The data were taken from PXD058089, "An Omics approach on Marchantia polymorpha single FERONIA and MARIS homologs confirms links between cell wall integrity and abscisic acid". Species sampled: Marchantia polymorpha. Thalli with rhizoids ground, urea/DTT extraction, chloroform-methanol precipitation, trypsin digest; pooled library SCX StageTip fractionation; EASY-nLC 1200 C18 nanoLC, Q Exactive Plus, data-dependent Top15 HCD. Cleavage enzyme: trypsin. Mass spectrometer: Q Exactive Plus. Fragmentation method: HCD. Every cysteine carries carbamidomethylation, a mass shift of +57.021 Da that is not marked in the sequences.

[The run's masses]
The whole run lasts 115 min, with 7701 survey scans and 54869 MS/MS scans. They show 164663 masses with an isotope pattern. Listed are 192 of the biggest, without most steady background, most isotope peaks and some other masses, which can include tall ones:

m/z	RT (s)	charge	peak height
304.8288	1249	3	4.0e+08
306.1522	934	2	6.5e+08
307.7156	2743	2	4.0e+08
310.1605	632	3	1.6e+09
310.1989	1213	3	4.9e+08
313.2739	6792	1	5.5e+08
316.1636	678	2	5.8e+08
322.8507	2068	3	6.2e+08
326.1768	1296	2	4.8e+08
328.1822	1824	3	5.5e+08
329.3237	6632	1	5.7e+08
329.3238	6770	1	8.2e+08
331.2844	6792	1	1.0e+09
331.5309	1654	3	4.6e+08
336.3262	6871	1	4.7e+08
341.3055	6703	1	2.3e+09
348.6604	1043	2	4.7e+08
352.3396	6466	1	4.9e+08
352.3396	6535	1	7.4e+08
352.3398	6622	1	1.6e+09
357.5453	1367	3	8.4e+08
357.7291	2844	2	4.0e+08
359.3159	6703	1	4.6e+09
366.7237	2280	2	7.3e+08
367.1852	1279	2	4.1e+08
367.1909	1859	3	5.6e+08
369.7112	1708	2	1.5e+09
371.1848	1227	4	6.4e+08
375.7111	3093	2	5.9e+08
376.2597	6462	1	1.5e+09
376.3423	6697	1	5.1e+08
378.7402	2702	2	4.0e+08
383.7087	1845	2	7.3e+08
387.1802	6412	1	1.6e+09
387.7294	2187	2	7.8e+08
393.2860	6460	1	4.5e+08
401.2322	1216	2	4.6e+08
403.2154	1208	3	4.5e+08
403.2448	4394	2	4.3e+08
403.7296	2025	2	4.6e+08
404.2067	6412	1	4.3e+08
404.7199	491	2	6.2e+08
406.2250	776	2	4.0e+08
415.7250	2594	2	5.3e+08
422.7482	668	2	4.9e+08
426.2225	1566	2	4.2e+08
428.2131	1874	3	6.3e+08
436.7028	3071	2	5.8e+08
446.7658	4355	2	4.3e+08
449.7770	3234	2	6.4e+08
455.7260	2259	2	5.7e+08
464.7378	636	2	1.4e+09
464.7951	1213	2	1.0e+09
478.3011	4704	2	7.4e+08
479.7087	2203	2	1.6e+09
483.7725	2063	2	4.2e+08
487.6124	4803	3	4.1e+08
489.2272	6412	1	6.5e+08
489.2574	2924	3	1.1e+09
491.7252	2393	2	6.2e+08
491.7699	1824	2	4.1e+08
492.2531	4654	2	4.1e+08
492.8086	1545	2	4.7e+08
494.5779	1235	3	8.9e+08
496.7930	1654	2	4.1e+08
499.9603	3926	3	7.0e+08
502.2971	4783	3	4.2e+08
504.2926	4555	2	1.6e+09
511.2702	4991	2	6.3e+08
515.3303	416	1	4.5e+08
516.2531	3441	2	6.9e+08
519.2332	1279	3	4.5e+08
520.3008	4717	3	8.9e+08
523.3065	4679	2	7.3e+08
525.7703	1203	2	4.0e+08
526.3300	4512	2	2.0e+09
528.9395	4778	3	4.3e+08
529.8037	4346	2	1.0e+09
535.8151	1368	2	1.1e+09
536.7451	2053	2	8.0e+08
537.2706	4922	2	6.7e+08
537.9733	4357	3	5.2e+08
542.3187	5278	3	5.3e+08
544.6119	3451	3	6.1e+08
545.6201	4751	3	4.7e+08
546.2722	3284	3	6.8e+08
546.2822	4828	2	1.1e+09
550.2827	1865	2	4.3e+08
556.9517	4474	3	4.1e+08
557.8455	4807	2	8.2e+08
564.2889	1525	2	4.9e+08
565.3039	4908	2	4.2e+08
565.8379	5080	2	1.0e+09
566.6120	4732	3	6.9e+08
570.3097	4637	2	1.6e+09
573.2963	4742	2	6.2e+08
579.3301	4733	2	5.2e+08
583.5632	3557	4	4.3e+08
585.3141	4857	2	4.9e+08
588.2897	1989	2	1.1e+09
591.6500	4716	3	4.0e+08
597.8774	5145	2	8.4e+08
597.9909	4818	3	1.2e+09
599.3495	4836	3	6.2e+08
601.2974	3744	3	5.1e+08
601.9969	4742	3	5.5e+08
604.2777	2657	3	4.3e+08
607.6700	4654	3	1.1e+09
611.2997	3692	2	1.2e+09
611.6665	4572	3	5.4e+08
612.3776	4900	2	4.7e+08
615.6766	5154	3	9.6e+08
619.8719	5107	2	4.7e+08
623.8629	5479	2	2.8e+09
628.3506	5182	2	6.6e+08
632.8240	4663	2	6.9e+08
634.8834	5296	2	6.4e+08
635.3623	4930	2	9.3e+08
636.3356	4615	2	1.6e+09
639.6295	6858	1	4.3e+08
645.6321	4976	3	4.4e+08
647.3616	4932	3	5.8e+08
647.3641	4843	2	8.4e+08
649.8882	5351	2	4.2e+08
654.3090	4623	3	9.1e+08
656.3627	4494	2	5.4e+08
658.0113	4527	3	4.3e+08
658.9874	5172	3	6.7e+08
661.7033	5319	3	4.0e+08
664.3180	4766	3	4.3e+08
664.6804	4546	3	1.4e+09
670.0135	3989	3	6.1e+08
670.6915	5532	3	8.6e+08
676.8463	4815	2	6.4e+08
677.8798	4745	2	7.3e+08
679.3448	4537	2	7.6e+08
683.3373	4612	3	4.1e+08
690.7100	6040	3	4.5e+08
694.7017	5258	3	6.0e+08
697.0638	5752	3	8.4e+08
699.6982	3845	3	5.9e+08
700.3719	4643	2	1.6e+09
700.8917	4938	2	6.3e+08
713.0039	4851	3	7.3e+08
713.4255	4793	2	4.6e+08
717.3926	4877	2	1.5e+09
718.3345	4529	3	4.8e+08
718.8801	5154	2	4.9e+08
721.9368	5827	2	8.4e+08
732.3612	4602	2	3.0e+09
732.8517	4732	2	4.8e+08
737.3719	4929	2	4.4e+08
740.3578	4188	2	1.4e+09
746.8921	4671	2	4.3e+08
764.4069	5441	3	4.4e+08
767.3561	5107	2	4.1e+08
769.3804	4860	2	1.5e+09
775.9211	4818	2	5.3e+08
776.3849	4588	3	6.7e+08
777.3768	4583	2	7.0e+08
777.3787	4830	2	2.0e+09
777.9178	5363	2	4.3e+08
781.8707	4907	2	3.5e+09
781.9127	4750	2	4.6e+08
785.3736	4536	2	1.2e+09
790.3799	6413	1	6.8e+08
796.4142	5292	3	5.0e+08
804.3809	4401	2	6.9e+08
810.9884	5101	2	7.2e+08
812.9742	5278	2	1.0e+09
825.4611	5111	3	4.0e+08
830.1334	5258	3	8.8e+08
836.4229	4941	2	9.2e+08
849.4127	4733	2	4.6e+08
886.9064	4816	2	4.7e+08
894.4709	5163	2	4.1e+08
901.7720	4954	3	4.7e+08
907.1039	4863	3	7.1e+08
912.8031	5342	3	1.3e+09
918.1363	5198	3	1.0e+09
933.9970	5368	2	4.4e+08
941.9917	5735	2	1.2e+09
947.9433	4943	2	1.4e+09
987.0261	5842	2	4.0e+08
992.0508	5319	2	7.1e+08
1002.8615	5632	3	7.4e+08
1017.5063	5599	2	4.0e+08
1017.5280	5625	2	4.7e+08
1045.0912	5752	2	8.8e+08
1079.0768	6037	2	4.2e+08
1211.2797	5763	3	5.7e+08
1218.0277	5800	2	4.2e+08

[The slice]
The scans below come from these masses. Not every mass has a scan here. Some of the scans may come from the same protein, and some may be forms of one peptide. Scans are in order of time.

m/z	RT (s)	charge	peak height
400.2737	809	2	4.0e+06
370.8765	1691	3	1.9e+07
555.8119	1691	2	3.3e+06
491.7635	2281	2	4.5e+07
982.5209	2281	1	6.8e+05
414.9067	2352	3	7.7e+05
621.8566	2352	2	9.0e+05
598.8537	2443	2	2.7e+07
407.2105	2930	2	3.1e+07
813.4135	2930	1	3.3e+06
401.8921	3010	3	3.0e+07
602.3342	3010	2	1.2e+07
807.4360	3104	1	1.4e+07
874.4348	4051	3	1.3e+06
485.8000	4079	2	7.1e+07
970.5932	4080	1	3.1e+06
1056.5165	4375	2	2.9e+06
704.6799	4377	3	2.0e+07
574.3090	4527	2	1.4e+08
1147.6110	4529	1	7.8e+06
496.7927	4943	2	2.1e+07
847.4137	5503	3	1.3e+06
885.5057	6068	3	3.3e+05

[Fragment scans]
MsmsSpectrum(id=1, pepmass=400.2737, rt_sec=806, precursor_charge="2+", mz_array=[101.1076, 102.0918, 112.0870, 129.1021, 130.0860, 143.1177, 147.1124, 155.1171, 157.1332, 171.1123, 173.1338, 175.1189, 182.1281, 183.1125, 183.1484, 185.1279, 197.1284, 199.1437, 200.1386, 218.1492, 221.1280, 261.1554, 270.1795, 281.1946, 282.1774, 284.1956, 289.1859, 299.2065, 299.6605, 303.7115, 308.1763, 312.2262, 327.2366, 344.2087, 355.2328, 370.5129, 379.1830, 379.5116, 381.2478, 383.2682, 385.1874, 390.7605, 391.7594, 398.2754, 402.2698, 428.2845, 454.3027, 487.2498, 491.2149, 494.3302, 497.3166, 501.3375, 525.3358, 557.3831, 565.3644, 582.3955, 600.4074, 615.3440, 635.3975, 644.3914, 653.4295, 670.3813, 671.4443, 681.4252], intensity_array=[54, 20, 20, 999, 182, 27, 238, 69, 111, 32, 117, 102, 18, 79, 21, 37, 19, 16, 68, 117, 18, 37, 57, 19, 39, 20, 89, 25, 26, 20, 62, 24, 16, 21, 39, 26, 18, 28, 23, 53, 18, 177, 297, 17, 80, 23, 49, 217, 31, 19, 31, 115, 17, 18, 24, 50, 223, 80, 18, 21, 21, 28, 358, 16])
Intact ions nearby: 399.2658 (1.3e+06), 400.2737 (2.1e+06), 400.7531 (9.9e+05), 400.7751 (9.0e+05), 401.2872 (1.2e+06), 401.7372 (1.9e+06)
Best match: KAVVLAAK
Confidence: 99%
Protein: Glutamate decarboxylase (Mp_3g23860, A0AAF6B451)
Matched peaks: 101.1076 = a1, 129.1021 = y1-H2O, 130.0860 = y1-NH3, 143.1177 = internal AV-CO, 147.1124 = y1, 157.1332 = internal LA-CO, 171.1123 = internal AV, 182.1281 = b2-H2O, 183.1125 = b2-NH3, 185.1279 = internal LA, 199.1437 = internal VV, 200.1386 = b2, 218.1492 = y2, 270.1795 = internal AVV, 281.1946 = b3-H2O, 282.1774 = b3-NH3, 284.1956 = internal VLA, 289.1859 = y3, 299.2065 = b3, 312.2262 = internal VVL, 355.2328 = internal VLAA, 381.2478 = b4-NH3, 391.7594 = precursor-NH3^2, 398.2754 = b4, 402.2698 = y4, 494.3302 = b5-NH3, 501.3375 = y5, 565.3644 = b6-NH3, 582.3955 = b6, 600.4074 = y6, 653.4295 = b7, 671.4443 = y7

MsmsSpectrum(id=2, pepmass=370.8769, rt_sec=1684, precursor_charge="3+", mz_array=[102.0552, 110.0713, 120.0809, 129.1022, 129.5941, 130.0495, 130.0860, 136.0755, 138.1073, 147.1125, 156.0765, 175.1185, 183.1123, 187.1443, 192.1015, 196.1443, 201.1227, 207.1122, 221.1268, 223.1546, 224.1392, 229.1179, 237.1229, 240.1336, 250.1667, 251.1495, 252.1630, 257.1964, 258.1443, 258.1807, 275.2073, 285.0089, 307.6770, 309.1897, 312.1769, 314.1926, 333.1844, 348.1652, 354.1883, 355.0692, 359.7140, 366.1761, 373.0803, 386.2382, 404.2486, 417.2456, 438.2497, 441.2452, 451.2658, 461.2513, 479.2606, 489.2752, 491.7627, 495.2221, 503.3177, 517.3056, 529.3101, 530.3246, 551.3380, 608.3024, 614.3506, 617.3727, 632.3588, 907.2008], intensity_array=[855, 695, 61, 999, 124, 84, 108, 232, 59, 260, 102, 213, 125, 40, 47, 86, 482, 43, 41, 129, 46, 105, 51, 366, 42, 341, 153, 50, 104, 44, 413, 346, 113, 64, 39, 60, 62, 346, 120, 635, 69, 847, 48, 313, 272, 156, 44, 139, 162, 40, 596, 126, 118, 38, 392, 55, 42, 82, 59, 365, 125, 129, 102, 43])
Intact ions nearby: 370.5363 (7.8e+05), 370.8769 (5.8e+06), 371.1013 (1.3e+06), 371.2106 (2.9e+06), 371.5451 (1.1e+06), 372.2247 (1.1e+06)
Best match: HLDLEVEKK
Confidence: 99%
Protein: Glutamate decarboxylase (Mp_3g23860, A0AAF6B451)
Matched peaks: 102.0552 = imm(E), 110.0713 = imm(H), 129.1022 = y1-H2O, 129.5941 = y2-NH3^2, 130.0860 = y1-NH3, 138.1073 = y2^2, 147.1125 = y1, 201.1227 = internal LD-CO, 223.1546 = a2, 229.1179 = internal LD, 240.1336 = b4^2, 251.1495 = b2, 252.1630 = y4^2, 257.1964 = y2-H2O, 258.1443 = internal EK, 258.1807 = y2-NH3, 275.2073 = y2, 307.6770 = y5-H2O^2, 348.1652 = b3-H2O, 354.1883 = b6^2, 366.1761 = b3, 386.2382 = y3-H2O, 404.2486 = y3, 451.2658 = a4, 461.2513 = b4-H2O, 479.2606 = b4, 503.3177 = y4, 608.3024 = b5, 614.3506 = y5-H2O, 632.3588 = y5

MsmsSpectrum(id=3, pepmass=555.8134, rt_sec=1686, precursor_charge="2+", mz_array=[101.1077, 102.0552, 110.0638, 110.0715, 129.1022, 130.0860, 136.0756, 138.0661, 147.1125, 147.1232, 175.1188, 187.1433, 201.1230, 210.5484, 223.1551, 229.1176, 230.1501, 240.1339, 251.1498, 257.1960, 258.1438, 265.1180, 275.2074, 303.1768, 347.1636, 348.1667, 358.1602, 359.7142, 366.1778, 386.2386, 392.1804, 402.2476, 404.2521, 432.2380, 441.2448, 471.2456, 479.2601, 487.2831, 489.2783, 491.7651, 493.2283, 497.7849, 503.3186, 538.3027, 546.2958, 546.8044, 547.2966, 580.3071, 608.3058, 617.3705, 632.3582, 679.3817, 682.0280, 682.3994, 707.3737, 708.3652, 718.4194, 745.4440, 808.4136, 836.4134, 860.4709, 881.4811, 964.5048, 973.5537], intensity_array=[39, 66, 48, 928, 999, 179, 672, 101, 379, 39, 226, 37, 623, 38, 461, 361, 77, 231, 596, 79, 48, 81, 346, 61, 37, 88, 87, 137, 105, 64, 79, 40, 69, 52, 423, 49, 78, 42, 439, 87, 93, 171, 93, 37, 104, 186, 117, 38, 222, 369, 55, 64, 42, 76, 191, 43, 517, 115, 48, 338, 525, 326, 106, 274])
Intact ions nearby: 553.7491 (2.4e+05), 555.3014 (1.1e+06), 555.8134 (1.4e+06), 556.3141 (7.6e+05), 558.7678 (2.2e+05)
Same neutral mass as scan 2, in a different charge state and at about the same time. Shared peaks include that scan's b4, b4^2, b5, y1, y2, y3, y4 and y5.
Best match: HLDLEVEKK
Confidence: 99%
Protein: Glutamate decarboxylase (Mp_3g23860, A0AAF6B451)
Matched peaks: 101.1077 = imm(K), 102.0552 = imm(E), 110.0715 = imm(H), 129.1022 = y1-H2O, 130.0860 = y1-NH3, 147.1125 = y1, 201.1230 = internal LD-CO, 223.1551 = a2, 229.1176 = internal LD, 230.1501 = internal EK-CO, 240.1339 = b4^2, 251.1498 = b2, 257.1960 = y2-H2O, 258.1438 = internal EK, 275.2074 = y2, 348.1667 = b3-H2O, 358.1602 = internal DLE, 366.1778 = b3, 386.2386 = y3-H2O, 404.2521 = y3, 471.2456 = internal LDLE, 479.2601 = b4, 487.2831 = y8^2, 503.3186 = y4, 546.8044 = precursor-H2O^2, 547.2966 = precursor-NH3^2, 580.3071 = a5, 608.3058 = b5, 632.3582 = y5, 707.3737 = b6, 745.4440 = y6, 808.4136 = a7, 836.4134 = b7, 860.4709 = y7, 964.5048 = b8, 973.5537 = y8

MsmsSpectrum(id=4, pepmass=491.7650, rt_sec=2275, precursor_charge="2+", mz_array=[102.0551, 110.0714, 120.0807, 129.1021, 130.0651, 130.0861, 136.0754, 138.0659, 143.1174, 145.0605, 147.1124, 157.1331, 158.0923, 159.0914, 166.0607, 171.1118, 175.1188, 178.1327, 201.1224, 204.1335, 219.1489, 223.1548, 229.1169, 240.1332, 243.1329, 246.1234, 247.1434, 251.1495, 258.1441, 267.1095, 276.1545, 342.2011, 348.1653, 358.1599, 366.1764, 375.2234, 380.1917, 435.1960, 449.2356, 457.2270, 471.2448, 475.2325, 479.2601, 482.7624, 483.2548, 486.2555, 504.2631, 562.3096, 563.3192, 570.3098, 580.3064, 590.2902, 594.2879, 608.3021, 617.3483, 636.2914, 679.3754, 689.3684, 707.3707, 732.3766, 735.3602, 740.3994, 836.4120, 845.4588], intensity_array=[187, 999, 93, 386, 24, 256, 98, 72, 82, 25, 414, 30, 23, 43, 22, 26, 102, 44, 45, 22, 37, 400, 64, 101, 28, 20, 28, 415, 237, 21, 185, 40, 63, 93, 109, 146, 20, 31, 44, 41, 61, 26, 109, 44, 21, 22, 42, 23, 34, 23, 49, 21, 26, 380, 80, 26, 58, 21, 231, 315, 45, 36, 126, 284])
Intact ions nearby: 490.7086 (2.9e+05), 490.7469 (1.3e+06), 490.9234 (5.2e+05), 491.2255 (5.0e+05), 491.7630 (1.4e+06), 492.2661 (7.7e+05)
Compared with scan 2, this peptide measures about 128.09 Da lighter. Shared peaks include scan 2's b2, b3, b4, b4^2, b5 and y1. Moved by the same mass: scan 2's y3 to 276.1545 (y2 here), y4 to 375.2234 (y3 here), y5 to 504.2631 (y4 here).
Best match: HLDLEVEK
Confidence: 99%
Protein: Glutamate decarboxylase (Mp_3g23860, A0AAF6B451)
Matched peaks: 102.0551 = imm(E), 110.0714 = imm(H), 129.1021 = y1-H2O, 130.0861 = y1-NH3, 147.1124 = y1, 201.1224 = internal LD-CO, 223.1548 = a2, 229.1169 = internal LD, 240.1332 = b4^2, 243.1329 = internal LE, 251.1495 = b2, 258.1441 = y2-H2O, 276.1545 = y2, 342.2011 = internal LDL, 348.1653 = b3-H2O, 358.1599 = internal DLE, 366.1764 = b3, 375.2234 = y3, 457.2270 = internal DLEV, 471.2448 = internal LDLE, 479.2601 = b4, 482.7624 = precursor-H2O^2, 486.2555 = y4-H2O, 504.2631 = y4, 580.3064 = a5, 590.2902 = b5-H2O, 608.3021 = b5, 617.3483 = y5, 679.3754 = a6, 707.3707 = b6, 732.3766 = y6, 836.4120 = b7, 845.4588 = y7

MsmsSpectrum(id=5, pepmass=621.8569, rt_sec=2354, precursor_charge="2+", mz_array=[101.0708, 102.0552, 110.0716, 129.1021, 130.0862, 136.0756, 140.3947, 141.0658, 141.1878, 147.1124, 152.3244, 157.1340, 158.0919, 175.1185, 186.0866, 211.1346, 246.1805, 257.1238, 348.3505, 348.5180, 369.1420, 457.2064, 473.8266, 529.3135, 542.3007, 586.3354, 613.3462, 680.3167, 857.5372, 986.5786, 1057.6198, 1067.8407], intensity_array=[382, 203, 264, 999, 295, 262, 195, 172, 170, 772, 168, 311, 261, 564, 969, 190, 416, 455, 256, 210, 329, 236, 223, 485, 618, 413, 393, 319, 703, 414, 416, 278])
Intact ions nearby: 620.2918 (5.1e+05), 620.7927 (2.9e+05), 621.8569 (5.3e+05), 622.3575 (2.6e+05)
Best match: ANAEALKEGIVK
Confidence: 99%
Protein: Glutamate decarboxylase (Mp_3g23860, A0AAF6B451)
Matched peaks: 102.0552 = imm(E), 129.1021 = y1-H2O, 130.0862 = y1-NH3, 147.1124 = y1, 158.0919 = a2, 186.0866 = b2, 246.1805 = y2, 257.1238 = b3, 369.1420 = b4-NH3, 457.2064 = b5, 529.3135 = y10^2, 586.3354 = y11^2, 613.3462 = precursor-NH3^2, 857.5372 = y8, 986.5786 = y9, 1057.6198 = y10

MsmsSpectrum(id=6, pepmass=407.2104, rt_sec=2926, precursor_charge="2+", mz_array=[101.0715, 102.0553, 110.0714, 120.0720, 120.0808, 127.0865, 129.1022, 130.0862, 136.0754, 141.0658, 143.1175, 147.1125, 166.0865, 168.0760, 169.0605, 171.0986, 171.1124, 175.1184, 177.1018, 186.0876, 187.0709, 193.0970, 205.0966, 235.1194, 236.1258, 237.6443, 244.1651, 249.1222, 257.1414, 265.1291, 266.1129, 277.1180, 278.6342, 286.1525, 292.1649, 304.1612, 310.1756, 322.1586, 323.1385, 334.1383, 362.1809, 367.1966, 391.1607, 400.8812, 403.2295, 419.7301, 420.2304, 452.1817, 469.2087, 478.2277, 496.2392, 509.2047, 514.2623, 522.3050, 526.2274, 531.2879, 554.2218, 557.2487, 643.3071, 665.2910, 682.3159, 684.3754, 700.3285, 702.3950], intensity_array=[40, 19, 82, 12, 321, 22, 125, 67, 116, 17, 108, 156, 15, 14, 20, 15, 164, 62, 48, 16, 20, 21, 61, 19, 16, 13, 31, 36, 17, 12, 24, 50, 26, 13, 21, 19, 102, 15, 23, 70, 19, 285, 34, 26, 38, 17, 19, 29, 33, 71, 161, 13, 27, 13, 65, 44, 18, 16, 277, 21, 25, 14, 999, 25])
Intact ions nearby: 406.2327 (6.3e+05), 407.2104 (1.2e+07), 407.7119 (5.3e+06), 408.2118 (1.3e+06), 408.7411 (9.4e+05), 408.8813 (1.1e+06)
Best match: LGFEGYK
Confidence: 99%
Protein: Glutamate decarboxylase (Mp_3g23860, A0AAF6B451)
Matched peaks: 102.0553 = imm(E), 120.0808 = imm(F), 129.1022 = y1-H2O, 130.0862 = y1-NH3, 136.0754 = imm(Y), 143.1175 = a2, 147.1125 = y1, 169.0605 = internal EG-H2O, 171.1124 = b2, 177.1018 = internal GF-CO, 187.0709 = internal EG, 205.0966 = internal GF, 249.1222 = internal FE-CO, 277.1180 = internal FE, 292.1649 = y2-H2O, 310.1756 = y2, 322.1586 = y5^2, 334.1383 = internal GFE, 367.1966 = y3, 391.1607 = internal GFEG, 478.2277 = y4-H2O, 496.2392 = y4, 643.3071 = y5, 682.3159 = y6-H2O, 700.3285 = y6

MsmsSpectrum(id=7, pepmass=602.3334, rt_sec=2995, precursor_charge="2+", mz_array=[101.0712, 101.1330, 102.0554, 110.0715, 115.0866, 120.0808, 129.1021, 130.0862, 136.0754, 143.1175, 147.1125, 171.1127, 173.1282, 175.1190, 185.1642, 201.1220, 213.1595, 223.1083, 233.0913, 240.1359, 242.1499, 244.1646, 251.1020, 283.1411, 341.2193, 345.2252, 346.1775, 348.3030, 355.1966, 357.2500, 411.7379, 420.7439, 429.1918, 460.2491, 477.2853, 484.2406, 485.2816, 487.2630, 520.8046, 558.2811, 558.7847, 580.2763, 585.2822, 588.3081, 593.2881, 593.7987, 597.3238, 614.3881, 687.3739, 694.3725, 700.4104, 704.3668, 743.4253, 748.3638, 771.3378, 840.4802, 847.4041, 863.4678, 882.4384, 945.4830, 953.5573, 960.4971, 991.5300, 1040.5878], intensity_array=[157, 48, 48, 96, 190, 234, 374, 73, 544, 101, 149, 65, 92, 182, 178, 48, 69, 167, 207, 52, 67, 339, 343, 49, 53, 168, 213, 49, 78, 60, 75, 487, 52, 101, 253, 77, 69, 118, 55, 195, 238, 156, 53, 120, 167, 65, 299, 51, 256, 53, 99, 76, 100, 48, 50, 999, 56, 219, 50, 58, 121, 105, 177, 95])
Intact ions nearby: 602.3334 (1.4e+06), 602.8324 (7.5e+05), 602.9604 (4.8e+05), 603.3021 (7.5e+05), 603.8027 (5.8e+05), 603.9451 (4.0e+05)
Best match: YSLPEKELPK
Confidence: 99%
Protein: Glutamate decarboxylase (Mp_3g23860, A0AAF6B451)
Matched peaks: 102.0554 = imm(E), 129.1021 = y1-H2O, 130.0862 = y1-NH3, 136.0754 = imm(Y), 147.1125 = y1, 173.1282 = internal SL-CO, 201.1220 = internal SL, 223.1083 = a2, 233.0913 = b2-H2O, 244.1646 = y2, 251.1020 = b2, 346.1775 = b3-H2O, 355.1966 = internal PEK, 357.2500 = y3, 411.7379 = y7-H2O^2, 420.7439 = y7^2, 477.2853 = y8^2, 484.2406 = internal PEKE, 520.8046 = y9^2, 597.3238 = internal PEKEL, 614.3881 = y5, 694.3725 = internal PEKELP, 743.4253 = y6, 840.4802 = y7, 847.4041 = b7, 953.5573 = y8, 960.4971 = b8, 1040.5878 = y9

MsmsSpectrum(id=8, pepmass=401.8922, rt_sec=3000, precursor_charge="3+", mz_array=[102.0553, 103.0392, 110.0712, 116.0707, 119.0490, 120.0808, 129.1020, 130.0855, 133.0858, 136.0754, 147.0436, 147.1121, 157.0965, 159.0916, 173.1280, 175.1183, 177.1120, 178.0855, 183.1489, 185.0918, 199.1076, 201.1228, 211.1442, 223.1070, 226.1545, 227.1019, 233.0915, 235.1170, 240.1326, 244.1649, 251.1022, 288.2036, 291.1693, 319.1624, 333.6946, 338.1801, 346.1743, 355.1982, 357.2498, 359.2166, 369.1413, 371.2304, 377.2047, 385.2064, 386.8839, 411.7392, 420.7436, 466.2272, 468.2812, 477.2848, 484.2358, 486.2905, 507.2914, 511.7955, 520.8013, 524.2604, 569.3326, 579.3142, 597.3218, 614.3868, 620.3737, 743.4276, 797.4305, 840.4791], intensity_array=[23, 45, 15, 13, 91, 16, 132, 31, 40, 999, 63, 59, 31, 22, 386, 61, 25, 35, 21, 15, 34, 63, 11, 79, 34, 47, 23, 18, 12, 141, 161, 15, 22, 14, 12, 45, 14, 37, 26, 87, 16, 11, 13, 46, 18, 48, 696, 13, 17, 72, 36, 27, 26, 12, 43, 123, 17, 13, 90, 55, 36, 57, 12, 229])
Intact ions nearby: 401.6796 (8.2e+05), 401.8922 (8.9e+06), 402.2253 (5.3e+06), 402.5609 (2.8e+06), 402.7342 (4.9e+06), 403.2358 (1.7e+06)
Same neutral mass as scan 7, at another charge and at about the same time. Recurring here: that scan's y2, y3, y5, y6, y7, y7^2, y8^2 and y9^2.
Best match: YSLPEKELPK
Confidence: 99%
Protein: Glutamate decarboxylase (Mp_3g23860, A0AAF6B451)
Matched peaks: 102.0553 = imm(E), 129.1020 = y1-H2O, 130.0855 = y1-NH3, 136.0754 = imm(Y), 147.1121 = y1, 173.1280 = internal SL-CO, 183.1489 = internal LP-CO, 199.1076 = internal PE-CO, 201.1228 = internal SL, 211.1442 = internal LP, 223.1070 = a2, 226.1545 = y2-H2O, 227.1019 = internal PE, 233.0915 = b2-H2O, 244.1649 = y2, 251.1022 = b2, 346.1743 = b3-H2O, 355.1982 = internal PEK, 357.2498 = y3, 371.2304 = internal KEL, 411.7392 = y7-H2O^2, 420.7436 = y7^2, 468.2812 = y4-H2O, 477.2848 = y8^2, 484.2358 = internal PEKE, 486.2905 = y4, 511.7955 = y9-H2O^2, 520.8013 = y9^2, 597.3218 = internal PEKEL, 614.3868 = y5, 743.4276 = y6, 840.4791 = y7

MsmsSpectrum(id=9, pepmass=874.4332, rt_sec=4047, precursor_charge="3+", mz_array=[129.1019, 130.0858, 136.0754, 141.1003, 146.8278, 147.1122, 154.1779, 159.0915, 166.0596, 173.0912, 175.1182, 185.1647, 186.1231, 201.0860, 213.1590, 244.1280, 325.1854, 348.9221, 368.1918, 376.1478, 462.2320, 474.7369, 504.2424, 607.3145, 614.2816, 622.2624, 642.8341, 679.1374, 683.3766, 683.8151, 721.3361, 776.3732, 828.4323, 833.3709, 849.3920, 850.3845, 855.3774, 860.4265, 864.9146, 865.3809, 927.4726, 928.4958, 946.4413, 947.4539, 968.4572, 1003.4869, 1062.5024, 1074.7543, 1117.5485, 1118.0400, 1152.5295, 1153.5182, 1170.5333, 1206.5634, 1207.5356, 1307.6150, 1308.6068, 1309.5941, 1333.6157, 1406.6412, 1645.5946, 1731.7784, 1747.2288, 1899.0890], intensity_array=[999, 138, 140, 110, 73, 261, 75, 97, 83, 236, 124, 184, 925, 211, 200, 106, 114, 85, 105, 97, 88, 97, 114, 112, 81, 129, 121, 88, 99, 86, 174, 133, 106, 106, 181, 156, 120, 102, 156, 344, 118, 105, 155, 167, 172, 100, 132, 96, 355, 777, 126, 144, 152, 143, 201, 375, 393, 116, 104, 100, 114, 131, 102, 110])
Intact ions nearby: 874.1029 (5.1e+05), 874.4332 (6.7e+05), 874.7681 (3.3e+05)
Best match: AEGKPYDKPNLVTGSNVQVCWEK as its M+2 isotope
Confidence: 95%
Protein: Glutamate decarboxylase (Mp_3g23860, A0AAF6B451)
Matched peaks: 129.1019 = y1-H2O, 130.0858 = y1-NH3, 136.0754 = imm(Y), 147.1122 = y1, 159.0915 = imm(W), 173.0912 = a2, 201.0860 = b2, 325.1854 = internal PNL, 368.1918 = b4-H2O, 376.1478 = internal PYD, 462.2320 = y3, 474.7369 = y7^2, 504.2424 = internal KPYD, 607.3145 = b11^2, 622.2624 = y4, 721.3361 = y5, 849.3920 = y6, 1062.5024 = y8, 1117.5485 = y19^2, 1206.5634 = y10, 1307.6150 = y11

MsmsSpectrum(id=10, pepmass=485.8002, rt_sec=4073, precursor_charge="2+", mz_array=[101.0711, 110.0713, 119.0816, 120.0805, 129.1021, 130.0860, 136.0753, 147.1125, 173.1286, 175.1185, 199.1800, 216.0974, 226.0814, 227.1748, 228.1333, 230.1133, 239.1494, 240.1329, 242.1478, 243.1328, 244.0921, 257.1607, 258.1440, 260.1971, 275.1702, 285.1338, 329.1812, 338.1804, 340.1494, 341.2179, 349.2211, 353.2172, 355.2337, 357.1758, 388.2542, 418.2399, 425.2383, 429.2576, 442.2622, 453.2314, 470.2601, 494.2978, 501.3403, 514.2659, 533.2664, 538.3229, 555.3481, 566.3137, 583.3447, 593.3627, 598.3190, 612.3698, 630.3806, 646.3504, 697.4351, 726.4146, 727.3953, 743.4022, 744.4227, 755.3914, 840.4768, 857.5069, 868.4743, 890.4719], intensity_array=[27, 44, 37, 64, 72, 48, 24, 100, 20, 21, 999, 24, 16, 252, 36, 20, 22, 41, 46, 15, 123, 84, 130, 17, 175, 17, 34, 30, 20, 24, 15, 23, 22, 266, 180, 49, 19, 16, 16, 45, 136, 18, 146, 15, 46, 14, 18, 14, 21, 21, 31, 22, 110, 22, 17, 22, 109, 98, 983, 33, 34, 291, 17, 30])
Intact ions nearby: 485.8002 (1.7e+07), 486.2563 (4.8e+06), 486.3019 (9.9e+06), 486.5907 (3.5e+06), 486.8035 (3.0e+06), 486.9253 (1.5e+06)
Best match: LLNELLQK
Confidence: 99%
Protein: Glutamate decarboxylase (Mp_3g23860, A0AAF6B451)
Matched peaks: 101.0711 = imm(Q), 129.1021 = y1-H2O, 130.0860 = y1-NH3, 147.1125 = y1, 199.1800 = a2, 216.0974 = internal NE-CO, 226.0814 = internal NE-H2O, 227.1748 = b2, 228.1333 = internal LN, 242.1478 = internal LQ, 243.1328 = internal EL, 244.0921 = internal NE, 257.1607 = y2-H2O, 258.1440 = y2-NH3, 275.1702 = y2, 341.2179 = b3, 355.2337 = internal LLQ, 357.1758 = internal LNE, 388.2542 = y3, 429.2576 = y7^2, 442.2622 = a4, 453.2314 = b4-NH3, 470.2601 = b4, 501.3403 = y4, 555.3481 = a5, 566.3137 = b5-NH3, 583.3447 = b5, 612.3698 = y5-H2O, 630.3806 = y5, 726.4146 = y6-H2O, 727.3953 = y6-NH3, 744.4227 = y6, 840.4768 = y7-NH3, 857.5069 = y7
Further peaks fit a co-eluting peptide: TQSLHFPLDAATR/3 at m/z 486.26, with 175.1185 = y1, 230.1133 = b2, 418.2399 = y4, 533.2664 = y5, 646.3504 = y6, 743.4022 = y7, 890.4719 = y8

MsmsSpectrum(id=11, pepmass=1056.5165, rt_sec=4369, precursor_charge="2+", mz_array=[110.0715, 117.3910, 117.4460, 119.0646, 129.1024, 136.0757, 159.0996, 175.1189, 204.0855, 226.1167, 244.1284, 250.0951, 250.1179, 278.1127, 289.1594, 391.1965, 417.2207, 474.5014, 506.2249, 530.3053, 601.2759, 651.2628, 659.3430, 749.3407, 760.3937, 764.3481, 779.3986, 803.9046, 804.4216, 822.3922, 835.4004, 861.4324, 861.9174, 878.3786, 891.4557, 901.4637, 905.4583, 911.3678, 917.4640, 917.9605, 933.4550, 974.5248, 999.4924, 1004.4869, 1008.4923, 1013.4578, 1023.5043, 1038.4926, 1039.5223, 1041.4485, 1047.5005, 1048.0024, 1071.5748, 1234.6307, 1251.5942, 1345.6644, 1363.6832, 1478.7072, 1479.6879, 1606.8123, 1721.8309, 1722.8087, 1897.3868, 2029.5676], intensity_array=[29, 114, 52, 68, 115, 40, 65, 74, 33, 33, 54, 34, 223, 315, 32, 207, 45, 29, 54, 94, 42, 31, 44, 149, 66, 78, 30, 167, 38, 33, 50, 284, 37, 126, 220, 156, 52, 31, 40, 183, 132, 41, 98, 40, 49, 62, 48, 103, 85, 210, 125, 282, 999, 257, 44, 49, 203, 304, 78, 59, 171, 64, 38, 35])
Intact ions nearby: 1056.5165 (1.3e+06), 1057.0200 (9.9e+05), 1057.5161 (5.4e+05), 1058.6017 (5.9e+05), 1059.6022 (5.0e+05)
Best match: NYIDKDEYPITTELQNR
Confidence: 99%
Protein: Glutamate decarboxylase (Mp_3g23860, A0AAF6B451)
Matched peaks: 136.0757 = imm(Y), 175.1189 = y1, 244.1284 = internal DK, 250.1179 = a2, 278.1127 = b2, 289.1594 = y2, 391.1965 = b3, 417.2207 = y3, 506.2249 = b4, 530.3053 = y4, 659.3430 = y5, 749.3407 = b6, 760.3937 = y6, 803.9046 = y13^2, 861.4324 = y7, 878.3786 = b7, 917.9605 = y15^2, 974.5248 = y8, 999.4924 = y16^2, 1013.4578 = a8, 1041.4485 = b8, 1047.5005 = precursor-H2O^2, 1048.0024 = precursor-NH3^2, 1071.5748 = y9, 1234.6307 = y10, 1251.5942 = b10, 1345.6644 = y11-H2O, 1363.6832 = y11, 1478.7072 = y12, 1606.8123 = y13, 1721.8309 = y14

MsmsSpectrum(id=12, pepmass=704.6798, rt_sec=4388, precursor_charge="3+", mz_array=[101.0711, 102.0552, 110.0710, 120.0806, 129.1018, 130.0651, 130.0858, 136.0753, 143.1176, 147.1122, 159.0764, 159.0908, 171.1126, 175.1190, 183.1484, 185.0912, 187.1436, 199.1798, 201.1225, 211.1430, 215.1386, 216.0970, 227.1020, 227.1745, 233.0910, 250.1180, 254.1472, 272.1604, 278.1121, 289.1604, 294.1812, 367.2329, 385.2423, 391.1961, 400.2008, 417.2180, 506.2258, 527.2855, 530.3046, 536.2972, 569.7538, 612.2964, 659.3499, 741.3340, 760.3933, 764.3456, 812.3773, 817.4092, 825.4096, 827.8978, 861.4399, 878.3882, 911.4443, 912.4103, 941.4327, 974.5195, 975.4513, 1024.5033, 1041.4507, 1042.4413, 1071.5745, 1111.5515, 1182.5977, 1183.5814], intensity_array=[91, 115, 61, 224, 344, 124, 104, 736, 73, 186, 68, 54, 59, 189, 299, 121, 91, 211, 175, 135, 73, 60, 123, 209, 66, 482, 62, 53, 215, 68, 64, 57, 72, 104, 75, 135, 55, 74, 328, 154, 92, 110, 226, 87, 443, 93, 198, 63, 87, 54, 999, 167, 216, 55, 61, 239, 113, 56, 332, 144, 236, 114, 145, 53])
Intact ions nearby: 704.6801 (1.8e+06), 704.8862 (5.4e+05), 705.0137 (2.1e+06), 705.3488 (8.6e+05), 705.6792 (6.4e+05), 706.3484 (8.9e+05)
The same neutral mass as scan 11, in a different charge state and at about the same time. Recurring here: scan 11's y2, y3, y4, y5, y6, y7, y8 and y9.
Best match: NYIDKDEYPITTELQNR
Confidence: 99%
Protein: Glutamate decarboxylase (Mp_3g23860, A0AAF6B451)
Matched peaks: 101.0711 = imm(Q), 102.0552 = imm(E), 136.0753 = imm(Y), 175.1190 = y1, 183.1484 = internal PI-CO, 187.1436 = internal IT-CO, 211.1430 = internal PI, 215.1386 = internal IT, 250.1180 = a2, 278.1121 = b2, 289.1604 = y2, 391.1961 = b3, 400.2008 = y3-NH3, 417.2180 = y3, 506.2258 = b4, 527.2855 = y9-H2O^2, 530.3046 = y4, 536.2972 = y9^2, 569.7538 = b9^2, 659.3499 = y5, 760.3933 = y6, 861.4399 = y7, 878.3882 = b7, 974.5195 = y8, 1041.4507 = b8, 1071.5745 = y9

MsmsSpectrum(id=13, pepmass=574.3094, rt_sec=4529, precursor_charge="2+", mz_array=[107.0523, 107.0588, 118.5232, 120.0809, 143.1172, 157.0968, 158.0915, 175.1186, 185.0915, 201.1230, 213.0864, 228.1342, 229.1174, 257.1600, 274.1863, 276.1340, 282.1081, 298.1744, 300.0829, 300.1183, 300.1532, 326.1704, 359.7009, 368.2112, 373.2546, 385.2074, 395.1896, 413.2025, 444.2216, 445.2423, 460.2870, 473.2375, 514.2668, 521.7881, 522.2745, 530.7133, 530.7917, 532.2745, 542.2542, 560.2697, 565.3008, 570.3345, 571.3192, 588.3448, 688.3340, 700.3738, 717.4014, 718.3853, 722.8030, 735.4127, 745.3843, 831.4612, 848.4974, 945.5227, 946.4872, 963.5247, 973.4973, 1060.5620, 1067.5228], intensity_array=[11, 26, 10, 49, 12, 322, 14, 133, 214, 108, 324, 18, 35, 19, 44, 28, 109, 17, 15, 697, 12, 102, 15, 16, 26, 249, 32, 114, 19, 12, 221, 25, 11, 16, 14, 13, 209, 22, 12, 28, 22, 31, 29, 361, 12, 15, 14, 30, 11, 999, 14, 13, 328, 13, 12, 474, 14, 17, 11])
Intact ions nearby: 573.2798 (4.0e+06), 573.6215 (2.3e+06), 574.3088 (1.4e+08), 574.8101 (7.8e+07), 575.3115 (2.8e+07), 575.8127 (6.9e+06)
Best match: SPDIFQSVVR
Confidence: 99%
Protein: Glutamate decarboxylase (Mp_3g23860, A0AAF6B451)
Matched peaks: 120.0809 = imm(F), 157.0968 = a2, 158.0915 = y1-NH3, 175.1186 = y1, 185.0915 = b2, 201.1230 = internal DI-CO, 213.0864 = internal PD, 229.1174 = internal DI, 257.1600 = y2-NH3, 274.1863 = y2, 276.1340 = internal FQ, 282.1081 = b3-H2O, 300.1183 = b3, 326.1704 = internal PDI, 359.7009 = y6-NH3^2, 368.2112 = y6^2, 373.2546 = y3, 385.2074 = a4, 395.1896 = b4-H2O, 413.2025 = b4, 460.2870 = y4, 473.2375 = internal PDIF, 521.7881 = y9-H2O^2, 522.2745 = y9-NH3^2, 530.7917 = y9^2, 532.2745 = a5, 542.2542 = b5-H2O, 560.2697 = b5, 565.3008 = precursor-H2O^2, 570.3345 = y5-H2O, 571.3192 = y5-NH3, 588.3448 = y5, 688.3340 = b6, 717.4014 = y6-H2O, 718.3853 = y6-NH3, 735.4127 = y6, 848.4974 = y7, 963.5247 = y8, 973.4973 = b9

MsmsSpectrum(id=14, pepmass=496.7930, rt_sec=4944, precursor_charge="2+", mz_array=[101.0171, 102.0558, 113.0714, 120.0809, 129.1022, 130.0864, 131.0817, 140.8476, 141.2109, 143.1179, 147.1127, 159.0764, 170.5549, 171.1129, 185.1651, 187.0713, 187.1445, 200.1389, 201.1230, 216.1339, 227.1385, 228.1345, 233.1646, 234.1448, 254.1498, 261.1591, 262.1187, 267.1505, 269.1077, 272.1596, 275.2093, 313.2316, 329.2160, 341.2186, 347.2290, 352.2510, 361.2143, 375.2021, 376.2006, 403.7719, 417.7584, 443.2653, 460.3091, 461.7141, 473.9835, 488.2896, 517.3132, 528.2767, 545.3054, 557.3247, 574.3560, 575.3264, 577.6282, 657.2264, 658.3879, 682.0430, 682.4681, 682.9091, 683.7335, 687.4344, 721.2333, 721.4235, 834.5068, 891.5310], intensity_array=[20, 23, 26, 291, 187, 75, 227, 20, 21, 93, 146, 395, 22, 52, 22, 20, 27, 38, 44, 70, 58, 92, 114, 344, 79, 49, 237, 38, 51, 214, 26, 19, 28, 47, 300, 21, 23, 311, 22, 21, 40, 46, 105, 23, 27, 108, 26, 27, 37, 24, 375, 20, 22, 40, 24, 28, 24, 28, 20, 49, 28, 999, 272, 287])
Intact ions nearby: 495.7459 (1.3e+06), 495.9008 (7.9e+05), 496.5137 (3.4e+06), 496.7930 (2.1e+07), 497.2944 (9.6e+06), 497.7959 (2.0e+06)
Best match: TGLFNILSK
Confidence: 99%
Protein: Glutamate decarboxylase (Mp_3g23860, A0AAF6B451)
Matched peaks: 120.0809 = imm(F), 129.1022 = y1-H2O, 130.0864 = y1-NH3, 131.0817 = a2, 143.1179 = internal GL-CO, 147.1127 = y1, 159.0764 = b2, 171.1129 = internal GL, 200.1389 = internal NI-CO, 201.1230 = internal LS, 216.1339 = y2-H2O, 228.1345 = internal NI, 233.1646 = internal LF-CO, 234.1448 = y2, 254.1498 = b3-H2O, 261.1591 = internal LF, 262.1187 = internal FN, 272.1596 = b3, 329.2160 = y3-H2O, 341.2186 = internal NIL, 347.2290 = y3, 361.2143 = y6^2, 375.2021 = internal LFN, 417.7584 = y7^2, 460.3091 = y4, 488.2896 = internal LFNI, 557.3247 = y5-NH3, 574.3560 = y5, 721.4235 = y6, 834.5068 = y7, 891.5310 = y8

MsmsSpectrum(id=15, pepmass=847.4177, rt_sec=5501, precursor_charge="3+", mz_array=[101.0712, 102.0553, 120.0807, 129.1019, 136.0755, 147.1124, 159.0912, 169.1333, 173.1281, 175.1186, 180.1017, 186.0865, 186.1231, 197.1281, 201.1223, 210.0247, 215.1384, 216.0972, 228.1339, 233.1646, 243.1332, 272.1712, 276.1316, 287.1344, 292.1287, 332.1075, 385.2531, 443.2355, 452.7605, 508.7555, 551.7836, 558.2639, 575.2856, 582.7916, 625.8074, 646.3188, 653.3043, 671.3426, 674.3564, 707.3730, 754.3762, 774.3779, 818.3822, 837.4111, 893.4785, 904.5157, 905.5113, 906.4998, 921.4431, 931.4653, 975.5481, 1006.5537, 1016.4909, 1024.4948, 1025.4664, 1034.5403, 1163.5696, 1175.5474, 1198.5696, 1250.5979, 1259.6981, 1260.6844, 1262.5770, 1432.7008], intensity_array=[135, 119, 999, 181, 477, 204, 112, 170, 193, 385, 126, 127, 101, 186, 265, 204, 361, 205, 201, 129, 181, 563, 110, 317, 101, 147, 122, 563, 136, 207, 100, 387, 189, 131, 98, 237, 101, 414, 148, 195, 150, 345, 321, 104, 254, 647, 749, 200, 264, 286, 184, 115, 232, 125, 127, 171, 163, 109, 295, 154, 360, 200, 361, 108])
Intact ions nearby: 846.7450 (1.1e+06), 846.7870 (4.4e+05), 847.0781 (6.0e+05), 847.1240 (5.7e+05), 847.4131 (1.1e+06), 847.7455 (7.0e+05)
Best match: ELPKDAAYQFISDELM(ox)LDGNPR as its M+2 isotope
Confidence: 90%
Protein: Glutamate decarboxylase (Mp_3g23860, A0AAF6B451)
Matched peaks: 101.0712 = imm(Q), 102.0553 = a1, 120.0807 = imm(F), 136.0755 = imm(Y), 173.1281 = internal IS-CO, 175.1186 = y1, 201.1223 = internal IS, 215.1384 = a2, 243.1332 = b2, 272.1712 = y2, 276.1316 = internal QF, 292.1287 = internal YQ, 332.1075 = internal SDE, 443.2355 = y4, 508.7555 = b9^2, 558.2639 = y5, 646.3188 = internal PKDAAY, 671.3426 = y6, 707.3730 = b7-H2O, 818.3822 = y7, 931.4653 = y8, 1163.5696 = b10, 1175.5474 = y10, 1198.5696 = y11-CH4SO, 1262.5770 = y11

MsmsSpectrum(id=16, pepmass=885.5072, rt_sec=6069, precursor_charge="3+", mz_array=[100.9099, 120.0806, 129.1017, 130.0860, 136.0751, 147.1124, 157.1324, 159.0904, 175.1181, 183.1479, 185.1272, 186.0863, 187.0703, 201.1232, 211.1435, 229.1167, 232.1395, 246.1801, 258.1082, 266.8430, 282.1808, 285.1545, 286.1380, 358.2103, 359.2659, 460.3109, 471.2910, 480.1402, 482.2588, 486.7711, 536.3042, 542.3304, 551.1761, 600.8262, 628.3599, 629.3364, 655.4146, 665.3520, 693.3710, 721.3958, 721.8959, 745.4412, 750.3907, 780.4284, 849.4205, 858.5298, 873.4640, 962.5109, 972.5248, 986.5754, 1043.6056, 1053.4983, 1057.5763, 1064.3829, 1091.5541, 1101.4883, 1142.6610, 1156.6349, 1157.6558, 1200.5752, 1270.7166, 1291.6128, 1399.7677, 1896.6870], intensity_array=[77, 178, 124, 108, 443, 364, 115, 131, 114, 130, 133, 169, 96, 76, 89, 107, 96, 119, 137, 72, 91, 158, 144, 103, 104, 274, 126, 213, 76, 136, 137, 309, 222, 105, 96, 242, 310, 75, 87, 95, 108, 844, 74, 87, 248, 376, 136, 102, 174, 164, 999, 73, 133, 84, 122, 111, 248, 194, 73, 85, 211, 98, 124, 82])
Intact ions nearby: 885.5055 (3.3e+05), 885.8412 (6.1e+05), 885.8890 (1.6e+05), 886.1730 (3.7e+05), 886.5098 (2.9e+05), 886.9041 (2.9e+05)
Best match: IAPLFISSIDVVEGAVGQIGEVTLVK
Confidence: 99%
Protein: Bet v I/Major latex protein domain-containing protein (AXG93_1847s1200, A0A176VFH7)
Matched peaks: 120.0806 = imm(F), 129.1017 = y1-H2O, 130.0860 = y1-NH3, 147.1124 = y1, 157.1324 = a2, 183.1479 = internal PL-CO, 185.1272 = b2, 186.0863 = internal GQ, 187.0703 = internal EG, 201.1232 = internal IS, 211.1435 = internal PL, 229.1167 = internal ID, 246.1801 = y2, 258.1082 = internal EGA, 282.1808 = b3, 285.1545 = internal VGQ, 286.1380 = internal VEG, 358.2103 = internal PLF, 359.2659 = y3, 460.3109 = y4, 471.2910 = internal PLFI, 542.3304 = b5, 655.4146 = b6, 745.4412 = y7, 858.5298 = y8, 986.5754 = y9, 1043.6056 = y10, 1057.5763 = b10, 1142.6610 = y11, 1270.7166 = y13, 1399.7677 = y14

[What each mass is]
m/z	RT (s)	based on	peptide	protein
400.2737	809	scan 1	KAVVLAAK	Glutamate decarboxylase (A0AAF6B451)
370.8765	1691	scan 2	HLDLEVEKK	Glutamate decarboxylase (A0AAF6B451)
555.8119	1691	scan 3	HLDLEVEKK	Glutamate decarboxylase (A0AAF6B451)
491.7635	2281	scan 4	HLDLEVEK	Glutamate decarboxylase (A0AAF6B451)
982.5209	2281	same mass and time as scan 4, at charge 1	HLDLEVEK	Glutamate decarboxylase (A0AAF6B451)
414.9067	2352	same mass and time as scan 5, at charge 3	ANAEALKEGIVK	Glutamate decarboxylase (A0AAF6B451)
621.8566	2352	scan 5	ANAEALKEGIVK	Glutamate decarboxylase (A0AAF6B451)
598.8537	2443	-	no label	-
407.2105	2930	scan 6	LGFEGYK	Glutamate decarboxylase (A0AAF6B451)
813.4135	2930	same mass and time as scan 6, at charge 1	LGFEGYK	Glutamate decarboxylase (A0AAF6B451)
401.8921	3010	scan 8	YSLPEKELPK	Glutamate decarboxylase (A0AAF6B451)
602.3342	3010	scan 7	YSLPEKELPK	Glutamate decarboxylase (A0AAF6B451)
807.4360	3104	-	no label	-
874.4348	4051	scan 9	AEGKPYDKPNLVTGSNVQVCWEK as its M+2 isotope	Glutamate decarboxylase (A0AAF6B451)
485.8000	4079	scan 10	LLNELLQK	Glutamate decarboxylase (A0AAF6B451)
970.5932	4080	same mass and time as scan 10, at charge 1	LLNELLQK	Glutamate decarboxylase (A0AAF6B451)
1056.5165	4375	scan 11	NYIDKDEYPITTELQNR	Glutamate decarboxylase (A0AAF6B451)
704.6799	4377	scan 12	NYIDKDEYPITTELQNR	Glutamate decarboxylase (A0AAF6B451)
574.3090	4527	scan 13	SPDIFQSVVR	Glutamate decarboxylase (A0AAF6B451)
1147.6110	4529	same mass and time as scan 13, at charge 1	SPDIFQSVVR	Glutamate decarboxylase (A0AAF6B451)
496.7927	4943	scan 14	TGLFNILSK	Glutamate decarboxylase (A0AAF6B451)
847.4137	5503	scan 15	ELPKDAAYQFISDELM(ox)LDGNPR as its M+2 isotope	Glutamate decarboxylase (A0AAF6B451)
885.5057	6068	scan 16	IAPLFISSIDVVEGAVGQIGEVTLVK	Bet v I/Major latex protein domain-containing protein (A0A176VFH7)

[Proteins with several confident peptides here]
- Scans 1, 2, 3, 4, 5, 6, 7, 8, 9, 10, 11, 12, 13, 14 and 15: 12 peptides of Glutamate decarboxylase (Mp_3g23860, A0AAF6B451). These scans cover residues 33-60, 86-102, 150-172, 226-233, 338-344, 352-372 and 471-496 of its 534 residues.